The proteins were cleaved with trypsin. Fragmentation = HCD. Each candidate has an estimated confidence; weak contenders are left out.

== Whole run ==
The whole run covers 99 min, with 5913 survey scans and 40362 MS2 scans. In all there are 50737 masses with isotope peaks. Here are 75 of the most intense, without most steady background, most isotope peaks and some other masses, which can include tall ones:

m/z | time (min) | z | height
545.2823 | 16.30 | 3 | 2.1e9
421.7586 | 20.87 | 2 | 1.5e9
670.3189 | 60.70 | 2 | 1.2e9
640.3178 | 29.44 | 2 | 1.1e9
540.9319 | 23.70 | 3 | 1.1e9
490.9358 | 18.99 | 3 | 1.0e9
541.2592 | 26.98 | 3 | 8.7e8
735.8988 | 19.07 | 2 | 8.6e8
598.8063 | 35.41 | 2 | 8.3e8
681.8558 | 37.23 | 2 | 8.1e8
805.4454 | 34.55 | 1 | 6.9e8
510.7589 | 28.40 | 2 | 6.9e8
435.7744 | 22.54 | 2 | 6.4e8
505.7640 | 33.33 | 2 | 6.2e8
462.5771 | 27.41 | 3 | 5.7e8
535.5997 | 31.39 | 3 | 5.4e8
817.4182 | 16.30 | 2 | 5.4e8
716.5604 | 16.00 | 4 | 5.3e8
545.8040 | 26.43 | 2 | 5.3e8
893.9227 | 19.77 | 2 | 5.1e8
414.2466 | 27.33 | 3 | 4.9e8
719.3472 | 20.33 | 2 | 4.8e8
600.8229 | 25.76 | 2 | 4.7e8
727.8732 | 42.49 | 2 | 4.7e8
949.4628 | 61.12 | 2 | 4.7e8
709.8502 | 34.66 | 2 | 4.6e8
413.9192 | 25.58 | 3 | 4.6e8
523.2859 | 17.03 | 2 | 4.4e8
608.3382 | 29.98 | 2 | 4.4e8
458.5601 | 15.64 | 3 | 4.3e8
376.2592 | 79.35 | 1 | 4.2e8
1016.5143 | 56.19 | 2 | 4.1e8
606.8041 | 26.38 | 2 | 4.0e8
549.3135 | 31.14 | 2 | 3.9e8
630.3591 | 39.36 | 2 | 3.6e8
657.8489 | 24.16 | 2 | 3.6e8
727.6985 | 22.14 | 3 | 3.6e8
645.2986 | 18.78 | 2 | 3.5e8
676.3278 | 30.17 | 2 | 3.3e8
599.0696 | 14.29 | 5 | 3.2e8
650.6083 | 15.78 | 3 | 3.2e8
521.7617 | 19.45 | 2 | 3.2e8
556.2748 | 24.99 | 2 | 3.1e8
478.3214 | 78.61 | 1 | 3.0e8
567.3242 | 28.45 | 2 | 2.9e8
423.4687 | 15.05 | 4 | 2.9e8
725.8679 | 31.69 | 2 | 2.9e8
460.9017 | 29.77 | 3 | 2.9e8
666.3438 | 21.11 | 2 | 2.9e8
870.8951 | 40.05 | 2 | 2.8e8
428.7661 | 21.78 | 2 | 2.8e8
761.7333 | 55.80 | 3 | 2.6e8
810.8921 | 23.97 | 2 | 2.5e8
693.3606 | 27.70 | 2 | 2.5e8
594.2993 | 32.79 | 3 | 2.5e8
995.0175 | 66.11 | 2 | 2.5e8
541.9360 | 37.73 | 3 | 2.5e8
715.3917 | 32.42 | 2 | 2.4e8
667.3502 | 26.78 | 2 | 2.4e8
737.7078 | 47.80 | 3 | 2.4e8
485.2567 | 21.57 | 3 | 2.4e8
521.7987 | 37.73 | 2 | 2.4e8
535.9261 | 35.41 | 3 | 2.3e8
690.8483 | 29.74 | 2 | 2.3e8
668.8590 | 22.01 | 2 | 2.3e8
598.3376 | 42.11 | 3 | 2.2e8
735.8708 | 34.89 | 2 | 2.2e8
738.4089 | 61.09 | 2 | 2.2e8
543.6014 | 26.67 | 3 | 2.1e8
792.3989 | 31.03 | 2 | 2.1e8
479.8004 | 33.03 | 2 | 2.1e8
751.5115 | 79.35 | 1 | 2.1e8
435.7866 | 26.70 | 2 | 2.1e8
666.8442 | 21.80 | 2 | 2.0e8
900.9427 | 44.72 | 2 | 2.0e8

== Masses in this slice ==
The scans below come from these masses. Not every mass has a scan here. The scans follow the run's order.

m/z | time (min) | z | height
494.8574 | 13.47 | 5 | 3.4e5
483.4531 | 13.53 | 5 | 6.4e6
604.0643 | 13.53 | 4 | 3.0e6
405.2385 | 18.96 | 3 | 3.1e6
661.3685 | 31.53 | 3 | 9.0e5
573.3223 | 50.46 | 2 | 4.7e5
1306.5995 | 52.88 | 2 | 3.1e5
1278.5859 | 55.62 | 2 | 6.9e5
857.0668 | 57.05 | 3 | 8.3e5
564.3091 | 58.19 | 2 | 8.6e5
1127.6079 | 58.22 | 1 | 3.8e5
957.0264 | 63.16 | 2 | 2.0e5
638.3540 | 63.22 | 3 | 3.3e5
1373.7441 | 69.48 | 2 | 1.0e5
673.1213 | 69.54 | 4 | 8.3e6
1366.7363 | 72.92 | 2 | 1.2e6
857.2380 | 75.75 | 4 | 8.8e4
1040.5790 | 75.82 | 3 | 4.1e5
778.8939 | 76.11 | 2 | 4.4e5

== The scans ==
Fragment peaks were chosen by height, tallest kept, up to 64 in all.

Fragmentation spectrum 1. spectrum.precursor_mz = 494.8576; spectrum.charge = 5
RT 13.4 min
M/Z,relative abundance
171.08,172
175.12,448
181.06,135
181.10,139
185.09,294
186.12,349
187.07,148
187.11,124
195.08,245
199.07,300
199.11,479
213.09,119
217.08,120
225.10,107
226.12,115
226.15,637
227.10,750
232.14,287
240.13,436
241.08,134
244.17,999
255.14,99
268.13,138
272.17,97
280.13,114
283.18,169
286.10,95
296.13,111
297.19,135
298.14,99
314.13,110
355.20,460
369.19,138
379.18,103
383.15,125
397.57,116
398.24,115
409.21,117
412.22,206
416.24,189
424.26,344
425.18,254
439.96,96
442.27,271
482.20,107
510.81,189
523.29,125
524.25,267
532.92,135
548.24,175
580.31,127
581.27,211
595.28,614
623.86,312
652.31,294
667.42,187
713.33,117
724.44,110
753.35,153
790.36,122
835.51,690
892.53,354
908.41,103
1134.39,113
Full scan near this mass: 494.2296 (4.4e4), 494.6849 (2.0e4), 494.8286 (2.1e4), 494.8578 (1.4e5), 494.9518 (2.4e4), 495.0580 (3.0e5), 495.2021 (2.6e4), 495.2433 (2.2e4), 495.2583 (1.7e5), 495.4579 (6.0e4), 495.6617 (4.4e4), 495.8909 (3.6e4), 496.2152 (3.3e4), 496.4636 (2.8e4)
Assigned peaks: y2 = 244.17; y4 = 442.27; y6 = 724.44; y7²⁺ = 398.24; y8 = 892.53; y9²⁺ = 510.81; y11²⁺ = 623.86; y11³⁺ = 416.24; b8 = 753.35; y2-H2O = 226.15; y4-H2O = 424.26; b14-H2O²⁺ = 652.31; internal APE-H2O = 280.13; internal PSE-H2O = 296.13; internal KPA = 297.19; internal APE = 298.14; internal PSE = 314.13; internal PEK = 355.20; internal DATH = 425.18; internal PEKPA = 523.29
Suggested sequence: SADATHVAPSESAPEKPAPK(+57.02)PTPK
Confidence: 25%
Also possible: SADATHVAPSESAPEK(+57.02)PAPKPTPK (15%); other (60%)
The site of the modification is ambiguous.

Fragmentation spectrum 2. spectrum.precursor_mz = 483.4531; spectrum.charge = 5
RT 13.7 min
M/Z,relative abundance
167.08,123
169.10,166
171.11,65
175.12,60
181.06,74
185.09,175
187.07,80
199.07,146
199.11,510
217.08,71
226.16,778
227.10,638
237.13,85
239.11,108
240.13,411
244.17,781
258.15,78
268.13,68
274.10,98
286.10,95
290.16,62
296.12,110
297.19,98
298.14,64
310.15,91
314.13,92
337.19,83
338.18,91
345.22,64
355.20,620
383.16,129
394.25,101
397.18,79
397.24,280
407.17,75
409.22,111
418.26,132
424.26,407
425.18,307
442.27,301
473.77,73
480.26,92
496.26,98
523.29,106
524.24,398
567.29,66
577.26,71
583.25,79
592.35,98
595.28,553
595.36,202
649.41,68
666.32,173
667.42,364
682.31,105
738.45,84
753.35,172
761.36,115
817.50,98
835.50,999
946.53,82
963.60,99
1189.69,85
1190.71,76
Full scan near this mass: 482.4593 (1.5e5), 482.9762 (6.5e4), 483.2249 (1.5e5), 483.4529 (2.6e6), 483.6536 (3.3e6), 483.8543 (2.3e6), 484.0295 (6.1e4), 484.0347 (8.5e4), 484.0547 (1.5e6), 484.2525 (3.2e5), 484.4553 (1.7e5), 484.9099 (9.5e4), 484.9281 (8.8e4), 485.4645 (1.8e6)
Assigned peaks: y2 = 244.17; y3 = 345.22; y4 = 442.27; y6 = 667.42; y7 = 738.45; y8 = 835.50; y8²⁺ = 418.26; y9 = 963.60; y11 = 1189.69; y11²⁺ = 595.36; y11³⁺ = 397.24; b3 = 274.10; b6 = 583.25; b7 = 682.31; b8 = 753.35; b12²⁺ = 577.26; y2-H2O = 226.16; y4-H2O = 424.26; y6-H2O = 649.41; y8-H2O = 817.50; internal PSE-H2O = 296.12; internal KPA = 297.19; internal APE = 298.14; internal ATH = 310.15; internal PSE = 314.13; internal PEK-H2O = 337.19; internal THV = 338.18; internal PEK = 355.20; internal KPAP = 394.25; internal ATHV = 409.22; internal DATH = 425.18; internal PEKPA = 523.29; internal PAPKPT = 592.35
Suggested sequence: SADATHVAPSESAPEKPAPKPTPK
Confidence: 99%

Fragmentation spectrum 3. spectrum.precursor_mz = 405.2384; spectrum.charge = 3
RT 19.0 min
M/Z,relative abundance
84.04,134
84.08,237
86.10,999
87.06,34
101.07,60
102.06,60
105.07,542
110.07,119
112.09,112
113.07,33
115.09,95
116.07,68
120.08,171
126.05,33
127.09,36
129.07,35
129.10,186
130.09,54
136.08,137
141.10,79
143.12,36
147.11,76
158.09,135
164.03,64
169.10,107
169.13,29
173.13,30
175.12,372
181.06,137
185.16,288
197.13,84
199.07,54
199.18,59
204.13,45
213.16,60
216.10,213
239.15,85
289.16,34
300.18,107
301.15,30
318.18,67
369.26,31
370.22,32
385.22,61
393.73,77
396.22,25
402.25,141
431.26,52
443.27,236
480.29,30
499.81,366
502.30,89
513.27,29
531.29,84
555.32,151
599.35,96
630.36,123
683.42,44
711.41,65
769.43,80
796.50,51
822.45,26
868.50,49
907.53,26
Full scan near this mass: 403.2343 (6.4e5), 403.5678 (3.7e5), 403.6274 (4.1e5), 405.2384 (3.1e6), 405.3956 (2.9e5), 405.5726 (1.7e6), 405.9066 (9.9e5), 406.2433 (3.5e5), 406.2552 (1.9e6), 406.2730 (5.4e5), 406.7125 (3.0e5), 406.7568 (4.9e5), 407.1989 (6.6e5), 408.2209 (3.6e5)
Assigned peaks: y1 = 175.12; y4 = 402.25; y5 = 531.29; y6 = 630.36; y7²⁺ = 393.73; y8²⁺ = 443.27; y9²⁺ = 499.81; b2 = 216.10; b6 = 683.42; y1-NH3 = 158.09; y4-NH3 = 385.22; y5-H2O = 513.27; y7-NH3 = 769.43; y8-NH3 = 868.50; y10-NH3²⁺ = 555.32; b2-NH3 = 199.07; internal IV-CO = 185.16; internal IV = 213.16; internal IVR = 369.26; imm(E-H2O) = 84.04; imm(L/I) = 86.10; imm(Q) = 101.07; imm(E) = 102.06; imm(R-NH3) = 112.09
Suggested sequence: SQIVRVEGGLR
Confidence: 99%

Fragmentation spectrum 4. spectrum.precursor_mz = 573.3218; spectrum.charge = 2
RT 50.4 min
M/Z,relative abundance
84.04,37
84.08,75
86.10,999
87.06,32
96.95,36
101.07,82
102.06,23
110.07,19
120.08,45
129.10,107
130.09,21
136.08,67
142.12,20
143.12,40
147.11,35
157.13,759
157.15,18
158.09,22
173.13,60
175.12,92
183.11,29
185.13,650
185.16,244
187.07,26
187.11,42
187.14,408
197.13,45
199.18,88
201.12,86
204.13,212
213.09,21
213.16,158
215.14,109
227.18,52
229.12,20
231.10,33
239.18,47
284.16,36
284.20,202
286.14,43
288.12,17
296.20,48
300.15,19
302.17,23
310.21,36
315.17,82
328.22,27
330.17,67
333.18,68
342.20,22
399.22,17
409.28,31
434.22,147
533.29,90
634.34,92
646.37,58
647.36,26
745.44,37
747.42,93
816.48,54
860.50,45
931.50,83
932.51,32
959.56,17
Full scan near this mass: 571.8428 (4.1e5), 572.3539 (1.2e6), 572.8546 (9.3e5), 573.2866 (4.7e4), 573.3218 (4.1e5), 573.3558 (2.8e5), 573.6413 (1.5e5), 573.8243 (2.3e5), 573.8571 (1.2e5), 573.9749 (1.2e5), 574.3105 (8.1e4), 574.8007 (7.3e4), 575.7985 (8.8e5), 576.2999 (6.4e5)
Assigned peaks: y1 = 175.12; y5 = 646.37; y6 = 745.44; y7 = 816.48; y8 = 931.50; b2 = 215.14; b3 = 330.17; y1-NH3 = 158.09; b2-H2O = 197.13; a2 = 187.14; a3 = 302.17; internal AVL = 284.20; internal DAV = 286.14; internal LDA = 300.15; internal LDAV = 399.22; imm(L/I) = 86.10; imm(N) = 87.06
Suggested sequence: TLDAVLLNMR
Confidence: 99%

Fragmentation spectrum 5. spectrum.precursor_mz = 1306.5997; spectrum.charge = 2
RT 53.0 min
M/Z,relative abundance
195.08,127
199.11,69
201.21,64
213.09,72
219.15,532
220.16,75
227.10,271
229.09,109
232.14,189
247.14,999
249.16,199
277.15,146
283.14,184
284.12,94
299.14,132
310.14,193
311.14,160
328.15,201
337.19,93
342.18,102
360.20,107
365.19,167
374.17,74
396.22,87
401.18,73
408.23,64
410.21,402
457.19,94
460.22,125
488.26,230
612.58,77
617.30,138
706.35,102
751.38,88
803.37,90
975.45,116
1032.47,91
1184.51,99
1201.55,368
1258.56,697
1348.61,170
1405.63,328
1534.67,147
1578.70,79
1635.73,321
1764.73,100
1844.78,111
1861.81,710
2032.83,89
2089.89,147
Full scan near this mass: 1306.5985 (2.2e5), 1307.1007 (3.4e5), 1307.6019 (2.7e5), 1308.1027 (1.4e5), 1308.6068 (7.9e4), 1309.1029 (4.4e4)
Assigned peaks: y2 = 232.14; y3 = 360.20; y4 = 488.26; y5 = 617.30; y6 = 803.37; y8 = 1032.47; y10 = 1258.56; y11 = 1405.63; y12 = 1534.67; y13 = 1635.73; y15 = 1861.81; y18 = 2089.89; b2 = 247.14; b3 = 410.21; b7 = 751.38; y15-NH3 = 1844.78; a2 = 219.15; internal PE-CO = 199.11; internal PE = 227.10; internal GGN = 229.09; internal YL-CO = 249.16; internal YL = 277.15; internal FY-CO = 283.14; internal PET-H2O = 310.14; internal FY = 311.14; internal PET = 328.15; internal LGGN = 342.18; internal EFP = 374.17; internal PETE = 457.19
Suggested sequence: VFYLGGNPETEFPETQE(+57.02)EQQGR
Confidence: 60%
Also possible: VFYLGGNPETE(+57.02)FPETQEEQQGR (20%); VFYLGGNPETEFPE(+57.02)TQEEQQGR (5%); other (15%)
The site of the modification is ambiguous.

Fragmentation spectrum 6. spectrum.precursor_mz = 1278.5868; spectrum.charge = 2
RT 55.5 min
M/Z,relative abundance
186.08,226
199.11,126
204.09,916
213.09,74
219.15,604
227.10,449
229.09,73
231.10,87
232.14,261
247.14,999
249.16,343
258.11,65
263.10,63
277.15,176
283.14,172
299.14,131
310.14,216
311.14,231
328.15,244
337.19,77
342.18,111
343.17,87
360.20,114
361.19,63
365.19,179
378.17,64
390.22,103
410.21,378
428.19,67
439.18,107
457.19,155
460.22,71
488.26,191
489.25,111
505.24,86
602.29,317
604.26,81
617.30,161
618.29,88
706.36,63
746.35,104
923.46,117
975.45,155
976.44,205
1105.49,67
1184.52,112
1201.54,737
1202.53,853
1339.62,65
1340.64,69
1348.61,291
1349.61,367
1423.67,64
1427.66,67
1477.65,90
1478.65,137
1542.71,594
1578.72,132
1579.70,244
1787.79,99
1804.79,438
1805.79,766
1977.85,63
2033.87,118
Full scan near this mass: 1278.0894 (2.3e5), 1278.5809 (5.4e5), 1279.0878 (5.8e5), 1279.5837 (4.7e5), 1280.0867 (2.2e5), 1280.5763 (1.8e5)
Assigned peaks: y2 = 232.14; y3 = 360.20; y4 = 488.26; y5 = 617.30; y6 = 746.35; y8 = 976.44; y9 = 1105.49; y10 = 1202.53; y11 = 1349.61; y12 = 1478.65; y13 = 1579.70; y15 = 1805.79; y18 = 2033.87; b2 = 247.14; b3 = 410.21; y3-NH3 = 343.17; y10-H2O = 1184.52; y15-H2O = 1787.79; a2 = 219.15; internal PE-CO = 199.11; internal ET-H2O = 213.09; internal PE = 227.10; internal GGN = 229.09; internal ET = 231.10; internal YL-CO = 249.16; internal EQ = 258.11; internal YL = 277.15; internal PET-H2O = 310.14; internal FY = 311.14; internal PET = 328.15; internal LGGN = 342.18; internal TEF = 378.17; internal PETEF = 604.26
Suggested sequence: VFYLGGNPETEFPETQ(+0.98)EEQQGR
Confidence: 75%
Also possible: VFYLGGNPETEFPETQEEQQGR picked at isotope +1 (10%); other (15%)
A deamidated peptide is hard to tell from a heavier isotope of the unmodified one.

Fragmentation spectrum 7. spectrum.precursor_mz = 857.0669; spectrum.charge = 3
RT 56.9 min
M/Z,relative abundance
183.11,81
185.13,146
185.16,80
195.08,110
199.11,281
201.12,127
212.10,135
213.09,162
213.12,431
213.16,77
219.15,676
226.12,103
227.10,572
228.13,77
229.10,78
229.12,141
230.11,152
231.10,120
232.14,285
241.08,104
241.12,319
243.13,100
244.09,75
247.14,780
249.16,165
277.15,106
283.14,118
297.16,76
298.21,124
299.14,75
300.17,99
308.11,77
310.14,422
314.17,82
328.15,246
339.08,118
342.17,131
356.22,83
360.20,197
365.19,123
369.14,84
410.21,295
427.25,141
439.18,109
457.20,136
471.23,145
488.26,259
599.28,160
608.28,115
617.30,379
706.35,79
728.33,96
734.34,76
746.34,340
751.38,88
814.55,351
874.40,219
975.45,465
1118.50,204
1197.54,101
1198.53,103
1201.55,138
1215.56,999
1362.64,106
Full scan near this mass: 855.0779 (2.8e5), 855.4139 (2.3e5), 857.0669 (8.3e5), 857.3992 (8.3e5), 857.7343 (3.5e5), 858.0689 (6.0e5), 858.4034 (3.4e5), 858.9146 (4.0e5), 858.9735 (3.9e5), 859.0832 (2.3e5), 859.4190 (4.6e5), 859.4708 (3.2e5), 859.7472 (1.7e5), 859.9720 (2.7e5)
Assigned peaks: y2 = 232.14; y3 = 360.20; y4 = 488.26; y5 = 617.30; y6 = 746.34; y7 = 874.40; y8 = 975.45; y9 = 1118.50; y10 = 1215.56; y10²⁺ = 608.28; y11 = 1362.64; b2 = 247.14; b3 = 410.21; b7 = 751.38; y4-NH3 = 471.23; y5-H2O = 599.28; y6-H2O = 728.33; y10-H2O = 1197.54; y10-NH3 = 1198.53; b7-NH3 = 734.34; a2 = 219.15; internal PE-CO = 199.11; internal NP = 212.10; internal ET-H2O = 213.09; internal PE(+14.02)-CO = 213.12; internal PE = 227.10; internal LGG = 228.13; internal GGN = 229.10; internal TQ = 230.11; internal ET = 231.10; internal PE(+14.02) = 241.12; internal YL-CO = 249.16; internal YL = 277.15; internal PET-H2O = 310.14; internal PET = 328.15; internal PETE = 457.20
Suggested sequence: VFYLGGNPETEFPE(+14.02)TQEEQQGR
Confidence: 90%

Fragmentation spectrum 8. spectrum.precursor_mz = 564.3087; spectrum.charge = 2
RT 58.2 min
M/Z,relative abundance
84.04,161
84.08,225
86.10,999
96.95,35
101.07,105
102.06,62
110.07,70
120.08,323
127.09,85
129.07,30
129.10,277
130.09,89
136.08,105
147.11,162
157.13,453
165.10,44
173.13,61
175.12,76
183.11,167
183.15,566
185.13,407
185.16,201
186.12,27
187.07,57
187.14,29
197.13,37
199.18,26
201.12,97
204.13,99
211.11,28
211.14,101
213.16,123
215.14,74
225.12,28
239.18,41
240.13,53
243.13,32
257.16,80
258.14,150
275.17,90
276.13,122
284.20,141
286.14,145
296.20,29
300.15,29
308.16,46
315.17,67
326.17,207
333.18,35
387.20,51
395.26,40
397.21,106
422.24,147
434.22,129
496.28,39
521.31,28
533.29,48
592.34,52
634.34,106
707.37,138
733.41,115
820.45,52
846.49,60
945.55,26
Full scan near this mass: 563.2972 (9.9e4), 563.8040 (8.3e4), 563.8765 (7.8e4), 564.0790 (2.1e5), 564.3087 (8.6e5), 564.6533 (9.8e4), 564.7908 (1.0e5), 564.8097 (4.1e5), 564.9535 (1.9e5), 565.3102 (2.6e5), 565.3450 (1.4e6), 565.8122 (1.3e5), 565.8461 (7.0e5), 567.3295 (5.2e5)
Assigned peaks: y1 = 147.11; y2 = 275.17; y3 = 422.24; y4 = 521.31; y5 = 592.34; y6 = 707.37; y7 = 820.45; b2 = 211.11; b3 = 308.16; y1-H2O = 129.10; y1-NH3 = 130.09; y2-H2O = 257.16; y2-NH3 = 258.14; a1 = 84.04; a2 = 183.11; internal DAV = 286.14; internal IDA = 300.15; internal PID = 326.17; internal PIDA = 397.21; internal PIDAV = 496.28; imm(K-NH3) = 84.08; imm(L/I) = 86.10; imm(Q) = 101.07; imm(F) = 120.08
Suggested sequence: (-17.03)-QVPIDAVFQK
Confidence: 99%

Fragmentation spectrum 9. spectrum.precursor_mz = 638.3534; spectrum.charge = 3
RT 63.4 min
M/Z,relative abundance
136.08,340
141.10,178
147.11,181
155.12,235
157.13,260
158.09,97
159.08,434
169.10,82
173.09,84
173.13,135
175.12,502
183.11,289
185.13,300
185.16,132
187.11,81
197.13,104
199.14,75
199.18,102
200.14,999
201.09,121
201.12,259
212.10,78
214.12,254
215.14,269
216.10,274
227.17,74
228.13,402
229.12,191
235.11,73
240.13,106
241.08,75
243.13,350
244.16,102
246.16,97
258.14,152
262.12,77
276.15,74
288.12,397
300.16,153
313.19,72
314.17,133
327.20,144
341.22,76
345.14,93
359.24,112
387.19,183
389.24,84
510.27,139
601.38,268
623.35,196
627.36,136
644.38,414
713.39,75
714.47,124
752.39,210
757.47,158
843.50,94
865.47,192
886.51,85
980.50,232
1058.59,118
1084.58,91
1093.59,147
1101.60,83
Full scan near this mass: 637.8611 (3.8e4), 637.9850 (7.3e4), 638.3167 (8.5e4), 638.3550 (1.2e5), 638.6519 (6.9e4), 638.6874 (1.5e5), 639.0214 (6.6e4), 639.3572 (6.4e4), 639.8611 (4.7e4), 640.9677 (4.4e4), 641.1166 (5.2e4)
Assigned peaks: y1 = 175.12; y2 = 246.16; y3 = 359.24; y6 = 644.38; y7 = 757.47; y8 = 886.51; y10 = 1101.60; b2 = 159.08; b3 = 288.12; b4 = 387.19; b7 = 713.39; y1-NH3 = 158.09; y6-NH3 = 627.36; y10-NH3 = 1084.58; internal LGG = 228.13; internal AEV = 300.16; internal VVN = 313.19; internal VNI = 327.20; internal SQE = 345.14
Suggested sequence: SAEVVNIVSQELGGK(+43.01)IAR
Confidence: 90%

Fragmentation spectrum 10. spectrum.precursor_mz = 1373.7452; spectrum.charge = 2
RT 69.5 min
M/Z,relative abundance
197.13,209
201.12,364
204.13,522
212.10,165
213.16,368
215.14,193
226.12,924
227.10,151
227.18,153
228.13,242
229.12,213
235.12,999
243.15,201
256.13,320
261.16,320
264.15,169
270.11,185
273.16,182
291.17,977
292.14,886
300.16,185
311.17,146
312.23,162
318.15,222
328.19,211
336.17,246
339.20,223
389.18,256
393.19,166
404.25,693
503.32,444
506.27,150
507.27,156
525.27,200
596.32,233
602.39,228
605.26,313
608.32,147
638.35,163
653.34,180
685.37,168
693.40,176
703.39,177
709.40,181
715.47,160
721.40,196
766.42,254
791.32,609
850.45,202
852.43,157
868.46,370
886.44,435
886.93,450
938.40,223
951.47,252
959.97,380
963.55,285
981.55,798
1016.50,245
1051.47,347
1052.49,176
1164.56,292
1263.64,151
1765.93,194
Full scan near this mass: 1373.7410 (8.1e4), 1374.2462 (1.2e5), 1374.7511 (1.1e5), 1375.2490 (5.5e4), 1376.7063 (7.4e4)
Assigned peaks: y2 = 204.13; y3 = 291.17; y4 = 404.25; y5 = 503.32; y6 = 602.39; y7 = 715.47; y16 = 1765.93; b2 = 273.16; b4 = 507.27; b5 = 608.32; b6 = 721.40; b7 = 868.46; b8 = 981.55; b15²⁺ = 886.44; b16²⁺ = 959.97; b17²⁺ = 1016.50; b2-NH3 = 256.13; b6-H2O = 703.39; b7-H2O = 850.45; b8-H2O = 963.55; a6 = 693.40; internal LVV = 312.23; internal PHT-H2O = 318.15; internal PHT = 336.17; internal LPQ = 339.20; internal PQY = 389.18; internal PQYTD = 605.26; internal PHTLFL = 709.40
Suggested sequence: SK(+57.02)PHTLFLPQYTDADFILVVLSGK
Confidence: 35%
Also possible: SKPH(+57.02)TLFLPQYTDADFILVVLSGK (15%); SKPH(+57.02)TIFLPQYTDADFILVVLSGK (15%); (+57.02)-SKPHTLFLPQYTDADFILVVLSGK (5%); other (30%)

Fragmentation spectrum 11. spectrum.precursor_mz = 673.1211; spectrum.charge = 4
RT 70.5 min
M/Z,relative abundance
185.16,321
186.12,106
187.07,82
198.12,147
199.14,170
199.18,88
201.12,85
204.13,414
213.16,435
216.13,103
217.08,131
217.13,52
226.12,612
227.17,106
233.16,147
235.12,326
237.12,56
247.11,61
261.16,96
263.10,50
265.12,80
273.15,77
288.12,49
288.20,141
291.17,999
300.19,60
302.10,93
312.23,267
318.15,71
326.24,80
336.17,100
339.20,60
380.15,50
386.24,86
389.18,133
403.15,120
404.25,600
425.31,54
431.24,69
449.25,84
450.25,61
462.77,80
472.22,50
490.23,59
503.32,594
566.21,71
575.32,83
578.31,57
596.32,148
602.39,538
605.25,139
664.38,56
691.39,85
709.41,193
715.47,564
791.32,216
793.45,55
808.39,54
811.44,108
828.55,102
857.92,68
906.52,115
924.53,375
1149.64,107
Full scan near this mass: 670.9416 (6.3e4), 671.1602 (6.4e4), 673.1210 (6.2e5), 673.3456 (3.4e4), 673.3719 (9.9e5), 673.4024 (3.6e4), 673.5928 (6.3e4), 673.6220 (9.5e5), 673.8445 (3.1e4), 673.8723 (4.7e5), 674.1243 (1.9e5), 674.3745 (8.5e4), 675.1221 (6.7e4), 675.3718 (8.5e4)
Assigned peaks: y2 = 204.13; y3 = 291.17; y4 = 404.25; y5 = 503.32; y6 = 602.39; y7 = 715.47; y8 = 828.55; b2 = 216.13; b4 = 450.25; b6 = 664.38; b7 = 811.44; b8 = 924.53; b8²⁺ = 462.77; b10 = 1149.64; b10²⁺ = 575.32; b15²⁺ = 857.92; y2-H2O = 186.12; y3-H2O = 273.15; y4-H2O = 386.24; b2-H2O = 198.12; b8-H2O = 906.52; internal LV-CO = 185.16; internal DA = 187.07; internal VV = 199.14; internal IL-CO = 199.18; internal LS = 201.12; internal LV = 213.16; internal TD = 217.08; internal PQ = 226.12; internal IL = 227.17; internal LF-CO = 233.16; internal PH = 235.12; internal YT-CO = 237.12; internal YT-H2O = 247.11; internal LF = 261.16; internal DF = 263.10; internal YT = 265.12; internal TDA = 288.12; internal VLS = 300.19; internal DAD = 302.10; internal LVV = 312.23; internal PHT-H2O = 318.15; internal ILV = 326.24; internal PHT = 336.17; internal LPQ = 339.20; internal YTD = 380.15; internal PQY = 389.18; internal TDAD = 403.15; internal ILVV = 425.31; internal PHTL = 449.25; internal PQYT = 490.23; internal PHTLF = 596.32; internal PQYTD = 605.25
Suggested sequence: SKPHTLFLPQYTDADFILVVLSGK
Confidence: 50%
Also possible: SKPHTIFLPQYTDADFILVVLSGK (50%)
The sequence fits with Ile and with Leu.

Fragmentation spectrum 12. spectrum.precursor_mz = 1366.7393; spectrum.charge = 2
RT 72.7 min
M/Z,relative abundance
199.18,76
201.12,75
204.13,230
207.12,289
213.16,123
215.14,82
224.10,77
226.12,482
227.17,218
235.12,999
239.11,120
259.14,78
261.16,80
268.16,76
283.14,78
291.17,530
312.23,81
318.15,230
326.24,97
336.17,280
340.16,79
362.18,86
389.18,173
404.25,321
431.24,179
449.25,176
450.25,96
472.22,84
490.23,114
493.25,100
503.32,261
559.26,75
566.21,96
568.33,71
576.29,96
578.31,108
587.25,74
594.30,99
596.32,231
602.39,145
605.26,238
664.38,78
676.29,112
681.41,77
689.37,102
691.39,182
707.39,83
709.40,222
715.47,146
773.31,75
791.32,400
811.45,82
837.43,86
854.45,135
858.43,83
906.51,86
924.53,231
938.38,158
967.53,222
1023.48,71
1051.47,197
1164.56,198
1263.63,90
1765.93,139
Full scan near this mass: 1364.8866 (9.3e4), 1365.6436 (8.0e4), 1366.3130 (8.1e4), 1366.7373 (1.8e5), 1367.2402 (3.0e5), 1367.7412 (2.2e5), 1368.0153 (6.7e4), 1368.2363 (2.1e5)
Assigned peaks: y2 = 204.13; y3 = 291.17; y4 = 404.25; y5 = 503.32; y6 = 602.39; y7 = 715.47; y13²⁺ = 689.37; y16 = 1765.93; b2 = 259.14; b4 = 493.25; b5 = 594.30; b6 = 707.39; b7 = 854.45; b8 = 967.53; b5-H2O = 576.29; b7-NH3 = 837.43; internal LVV = 312.23; internal PHT-H2O = 318.15; internal ILV = 326.24; internal PHT = 336.17; internal PQY = 389.18; internal PHTL = 449.25; internal PQYT = 490.23; internal PHTLF = 596.32; internal PQYTD = 605.26; internal PQYTDA = 676.29; internal PHTLFL = 709.40
Suggested sequence: SK(+43.01)PHTLFLPQYTDADFILVVLSGK
Confidence: 80%
Also possible: (+43.01)-SKPHTLFLPQYTDADFILVVLSGK (5%); (+43.01)-SKPHTIFLPQYTDADFILVVLSGK (5%)

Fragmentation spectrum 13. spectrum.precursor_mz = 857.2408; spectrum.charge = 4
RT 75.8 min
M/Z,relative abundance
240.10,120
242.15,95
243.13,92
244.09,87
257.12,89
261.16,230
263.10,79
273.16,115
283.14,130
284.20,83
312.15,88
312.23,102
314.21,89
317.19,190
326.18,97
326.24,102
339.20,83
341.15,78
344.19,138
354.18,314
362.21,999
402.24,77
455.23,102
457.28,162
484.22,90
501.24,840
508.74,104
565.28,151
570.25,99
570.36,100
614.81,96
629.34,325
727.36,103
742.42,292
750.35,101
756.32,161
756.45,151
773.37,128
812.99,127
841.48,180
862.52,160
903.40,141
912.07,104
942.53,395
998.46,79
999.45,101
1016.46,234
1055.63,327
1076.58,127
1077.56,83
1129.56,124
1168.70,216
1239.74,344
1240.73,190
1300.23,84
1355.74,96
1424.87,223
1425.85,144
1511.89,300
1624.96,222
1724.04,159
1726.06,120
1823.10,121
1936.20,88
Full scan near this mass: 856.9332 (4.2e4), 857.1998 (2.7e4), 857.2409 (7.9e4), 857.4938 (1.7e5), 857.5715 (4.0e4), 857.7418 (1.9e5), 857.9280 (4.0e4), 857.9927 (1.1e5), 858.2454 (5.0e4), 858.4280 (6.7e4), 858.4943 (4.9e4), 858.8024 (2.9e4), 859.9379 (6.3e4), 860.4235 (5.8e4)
Assigned peaks: y4 = 501.24; y5 = 629.34; y6 = 742.42; y7 = 841.48; y8 = 942.53; y9 = 1055.63; y10 = 1168.70; y11 = 1239.74; y13 = 1424.87; y14 = 1511.89; y14²⁺ = 756.45; y15 = 1624.96; y15²⁺ = 812.99; y16 = 1724.04; y16²⁺ = 862.52; y17 = 1823.10; y17²⁺ = 912.07; y18 = 1936.20; b3 = 362.21; y4-NH3 = 484.22; y23-NH3²⁺ = 1240.73; b3-H2O = 344.19; b4-H2O = 457.28; internal QQ = 257.12; internal IF = 261.16; internal DF = 263.10; internal SGK = 273.16; internal LVV = 312.23; internal LTV = 314.21; internal ILV = 326.24; internal LPQ = 339.20; internal PQQ = 354.18; internal PQQT = 455.23; internal PQQTD = 570.25
Suggested sequence: TIFLPQQTDADFILVVLSGKAILTVLKPNDR
Confidence: 99%

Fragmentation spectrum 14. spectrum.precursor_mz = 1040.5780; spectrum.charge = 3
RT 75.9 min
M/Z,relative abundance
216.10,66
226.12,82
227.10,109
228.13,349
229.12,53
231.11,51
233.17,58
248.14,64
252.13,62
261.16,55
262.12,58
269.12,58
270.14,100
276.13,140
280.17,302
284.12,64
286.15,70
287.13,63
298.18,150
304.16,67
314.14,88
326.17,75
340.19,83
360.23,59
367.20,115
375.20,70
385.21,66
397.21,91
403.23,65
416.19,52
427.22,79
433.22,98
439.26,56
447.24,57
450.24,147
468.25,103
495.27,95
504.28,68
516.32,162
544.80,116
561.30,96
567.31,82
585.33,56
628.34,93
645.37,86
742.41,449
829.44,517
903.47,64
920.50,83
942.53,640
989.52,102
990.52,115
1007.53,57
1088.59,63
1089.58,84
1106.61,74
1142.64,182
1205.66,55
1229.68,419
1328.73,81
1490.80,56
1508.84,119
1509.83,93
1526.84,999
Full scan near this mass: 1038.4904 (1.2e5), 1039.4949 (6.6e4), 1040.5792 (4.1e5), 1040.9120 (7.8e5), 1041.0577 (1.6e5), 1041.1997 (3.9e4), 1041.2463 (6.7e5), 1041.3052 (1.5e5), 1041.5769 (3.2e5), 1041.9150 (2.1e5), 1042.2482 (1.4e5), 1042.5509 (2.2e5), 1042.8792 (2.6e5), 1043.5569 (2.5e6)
Assigned peaks: y2 = 304.16; y3 = 403.23; y4 = 516.32; y6 = 742.41; y7 = 829.44; y8 = 942.53; y10 = 1142.64; y11 = 1229.68; y12 = 1328.73; y14 = 1526.84; b3 = 360.23; b5 = 645.37; b7 = 920.50; b8 = 1007.53; b8²⁺ = 504.28; b9 = 1106.61; b10 = 1205.66; y2-H2O = 286.15; y2-NH3 = 287.13; y14-H2O = 1508.84; y14-NH3 = 1509.83; b5-NH3 = 628.34; b7-NH3 = 903.47; b8-H2O = 989.52; b8-NH3 = 990.52; b8-H2O²⁺ = 495.27; b9-H2O = 1088.59; b9-H2O²⁺ = 544.80; internal QS = 216.10; internal PE = 227.10; internal VQ = 228.13; internal VE = 229.12; internal FI-CO = 233.17; internal FQ-CO = 248.14; internal FI = 261.16; internal FN = 262.12; internal FQ = 276.13; internal PTV-H2O = 280.17; internal PTV = 298.18; internal SPE = 314.14; internal PEI = 340.19; internal VQF = 375.20; internal PTVS = 385.21; internal LSPE = 427.22; internal FNK(+43.01) = 433.22; internal PEIV = 439.26; internal K(+43.01)FQ = 447.24; internal PTVSTV = 585.33; b9-H2O M+1 = 1089.58
Suggested sequence: IVFNK(+43.01)FQSVVQFIPTVSTVLSPEIVER
Confidence: 90%

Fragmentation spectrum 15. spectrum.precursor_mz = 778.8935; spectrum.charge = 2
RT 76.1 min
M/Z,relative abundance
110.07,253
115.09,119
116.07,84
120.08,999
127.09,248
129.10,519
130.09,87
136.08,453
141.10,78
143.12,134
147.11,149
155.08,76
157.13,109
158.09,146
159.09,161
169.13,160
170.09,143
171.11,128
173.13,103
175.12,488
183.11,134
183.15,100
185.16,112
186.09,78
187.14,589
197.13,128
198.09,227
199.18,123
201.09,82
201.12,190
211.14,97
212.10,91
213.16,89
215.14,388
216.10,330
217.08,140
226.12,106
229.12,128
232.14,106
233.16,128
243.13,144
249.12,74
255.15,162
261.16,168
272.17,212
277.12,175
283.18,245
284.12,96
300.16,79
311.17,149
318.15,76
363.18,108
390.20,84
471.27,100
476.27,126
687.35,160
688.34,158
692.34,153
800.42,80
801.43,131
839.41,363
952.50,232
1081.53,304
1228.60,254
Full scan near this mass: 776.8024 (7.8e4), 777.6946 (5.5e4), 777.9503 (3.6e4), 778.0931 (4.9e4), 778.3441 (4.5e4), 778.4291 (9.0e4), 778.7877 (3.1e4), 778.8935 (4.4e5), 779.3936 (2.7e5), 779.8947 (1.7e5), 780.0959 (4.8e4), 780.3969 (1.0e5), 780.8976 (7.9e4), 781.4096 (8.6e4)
Assigned peaks: y1 = 175.12; y2 = 232.14; y3 = 363.18; y4 = 476.27; y6 = 692.34; y7 = 839.41; y8 = 952.50; y10 = 1228.60; b3 = 216.10; b10 = 1081.53; y1-NH3 = 158.09; b3-H2O = 198.09; b4-H2O = 311.17; internal LFE = 390.20; imm(F) = 120.08
Suggested sequence: GGTLFEIFSELMGR
Confidence: 99%

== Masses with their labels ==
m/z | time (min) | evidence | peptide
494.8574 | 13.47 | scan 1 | SADATHVAPSESAPEKPAPK(+57.02)PTPK (only a guess)
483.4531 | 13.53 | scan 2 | SADATHVAPSESAPEKPAPKPTPK
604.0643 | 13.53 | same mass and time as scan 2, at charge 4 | SADATHVAPSESAPEKPAPKPTPK
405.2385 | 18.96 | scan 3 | SQIVRVEGGLR
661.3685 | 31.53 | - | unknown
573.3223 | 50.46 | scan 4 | TLDAVLLNMR
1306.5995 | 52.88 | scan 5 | VFYLGGNPETEFPETQE(+57.02)EQQGR (site uncertain)
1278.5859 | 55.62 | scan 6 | VFYLGGNPETEFPETQ(+0.98)EEQQGR (uncertain)
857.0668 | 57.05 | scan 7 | VFYLGGNPETEFPE(+14.02)TQEEQQGR
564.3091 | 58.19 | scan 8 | (-17.03)-QVPIDAVFQK
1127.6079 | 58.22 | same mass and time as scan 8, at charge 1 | (-17.03)-QVPIDAVFQK
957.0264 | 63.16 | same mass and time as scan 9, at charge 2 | SAEVVNIVSQELGGK(+43.01)IAR
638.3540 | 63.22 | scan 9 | SAEVVNIVSQELGGK(+43.01)IAR
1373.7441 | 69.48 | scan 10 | SK(+57.02)PHTLFLPQYTDADFILVVLSGK (only a guess)
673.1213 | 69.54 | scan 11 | SKPHTLFLPQYTDADFILVVLSGK (I or L uncertain)
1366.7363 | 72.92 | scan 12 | SK(+43.01)PHTLFLPQYTDADFILVVLSGK (site uncertain)
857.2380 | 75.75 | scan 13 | TIFLPQQTDADFILVVLSGKAILTVLKPNDR
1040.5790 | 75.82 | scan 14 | IVFNK(+43.01)FQSVVQFIPTVSTVLSPEIVER
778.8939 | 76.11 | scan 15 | GGTLFEIFSELMGR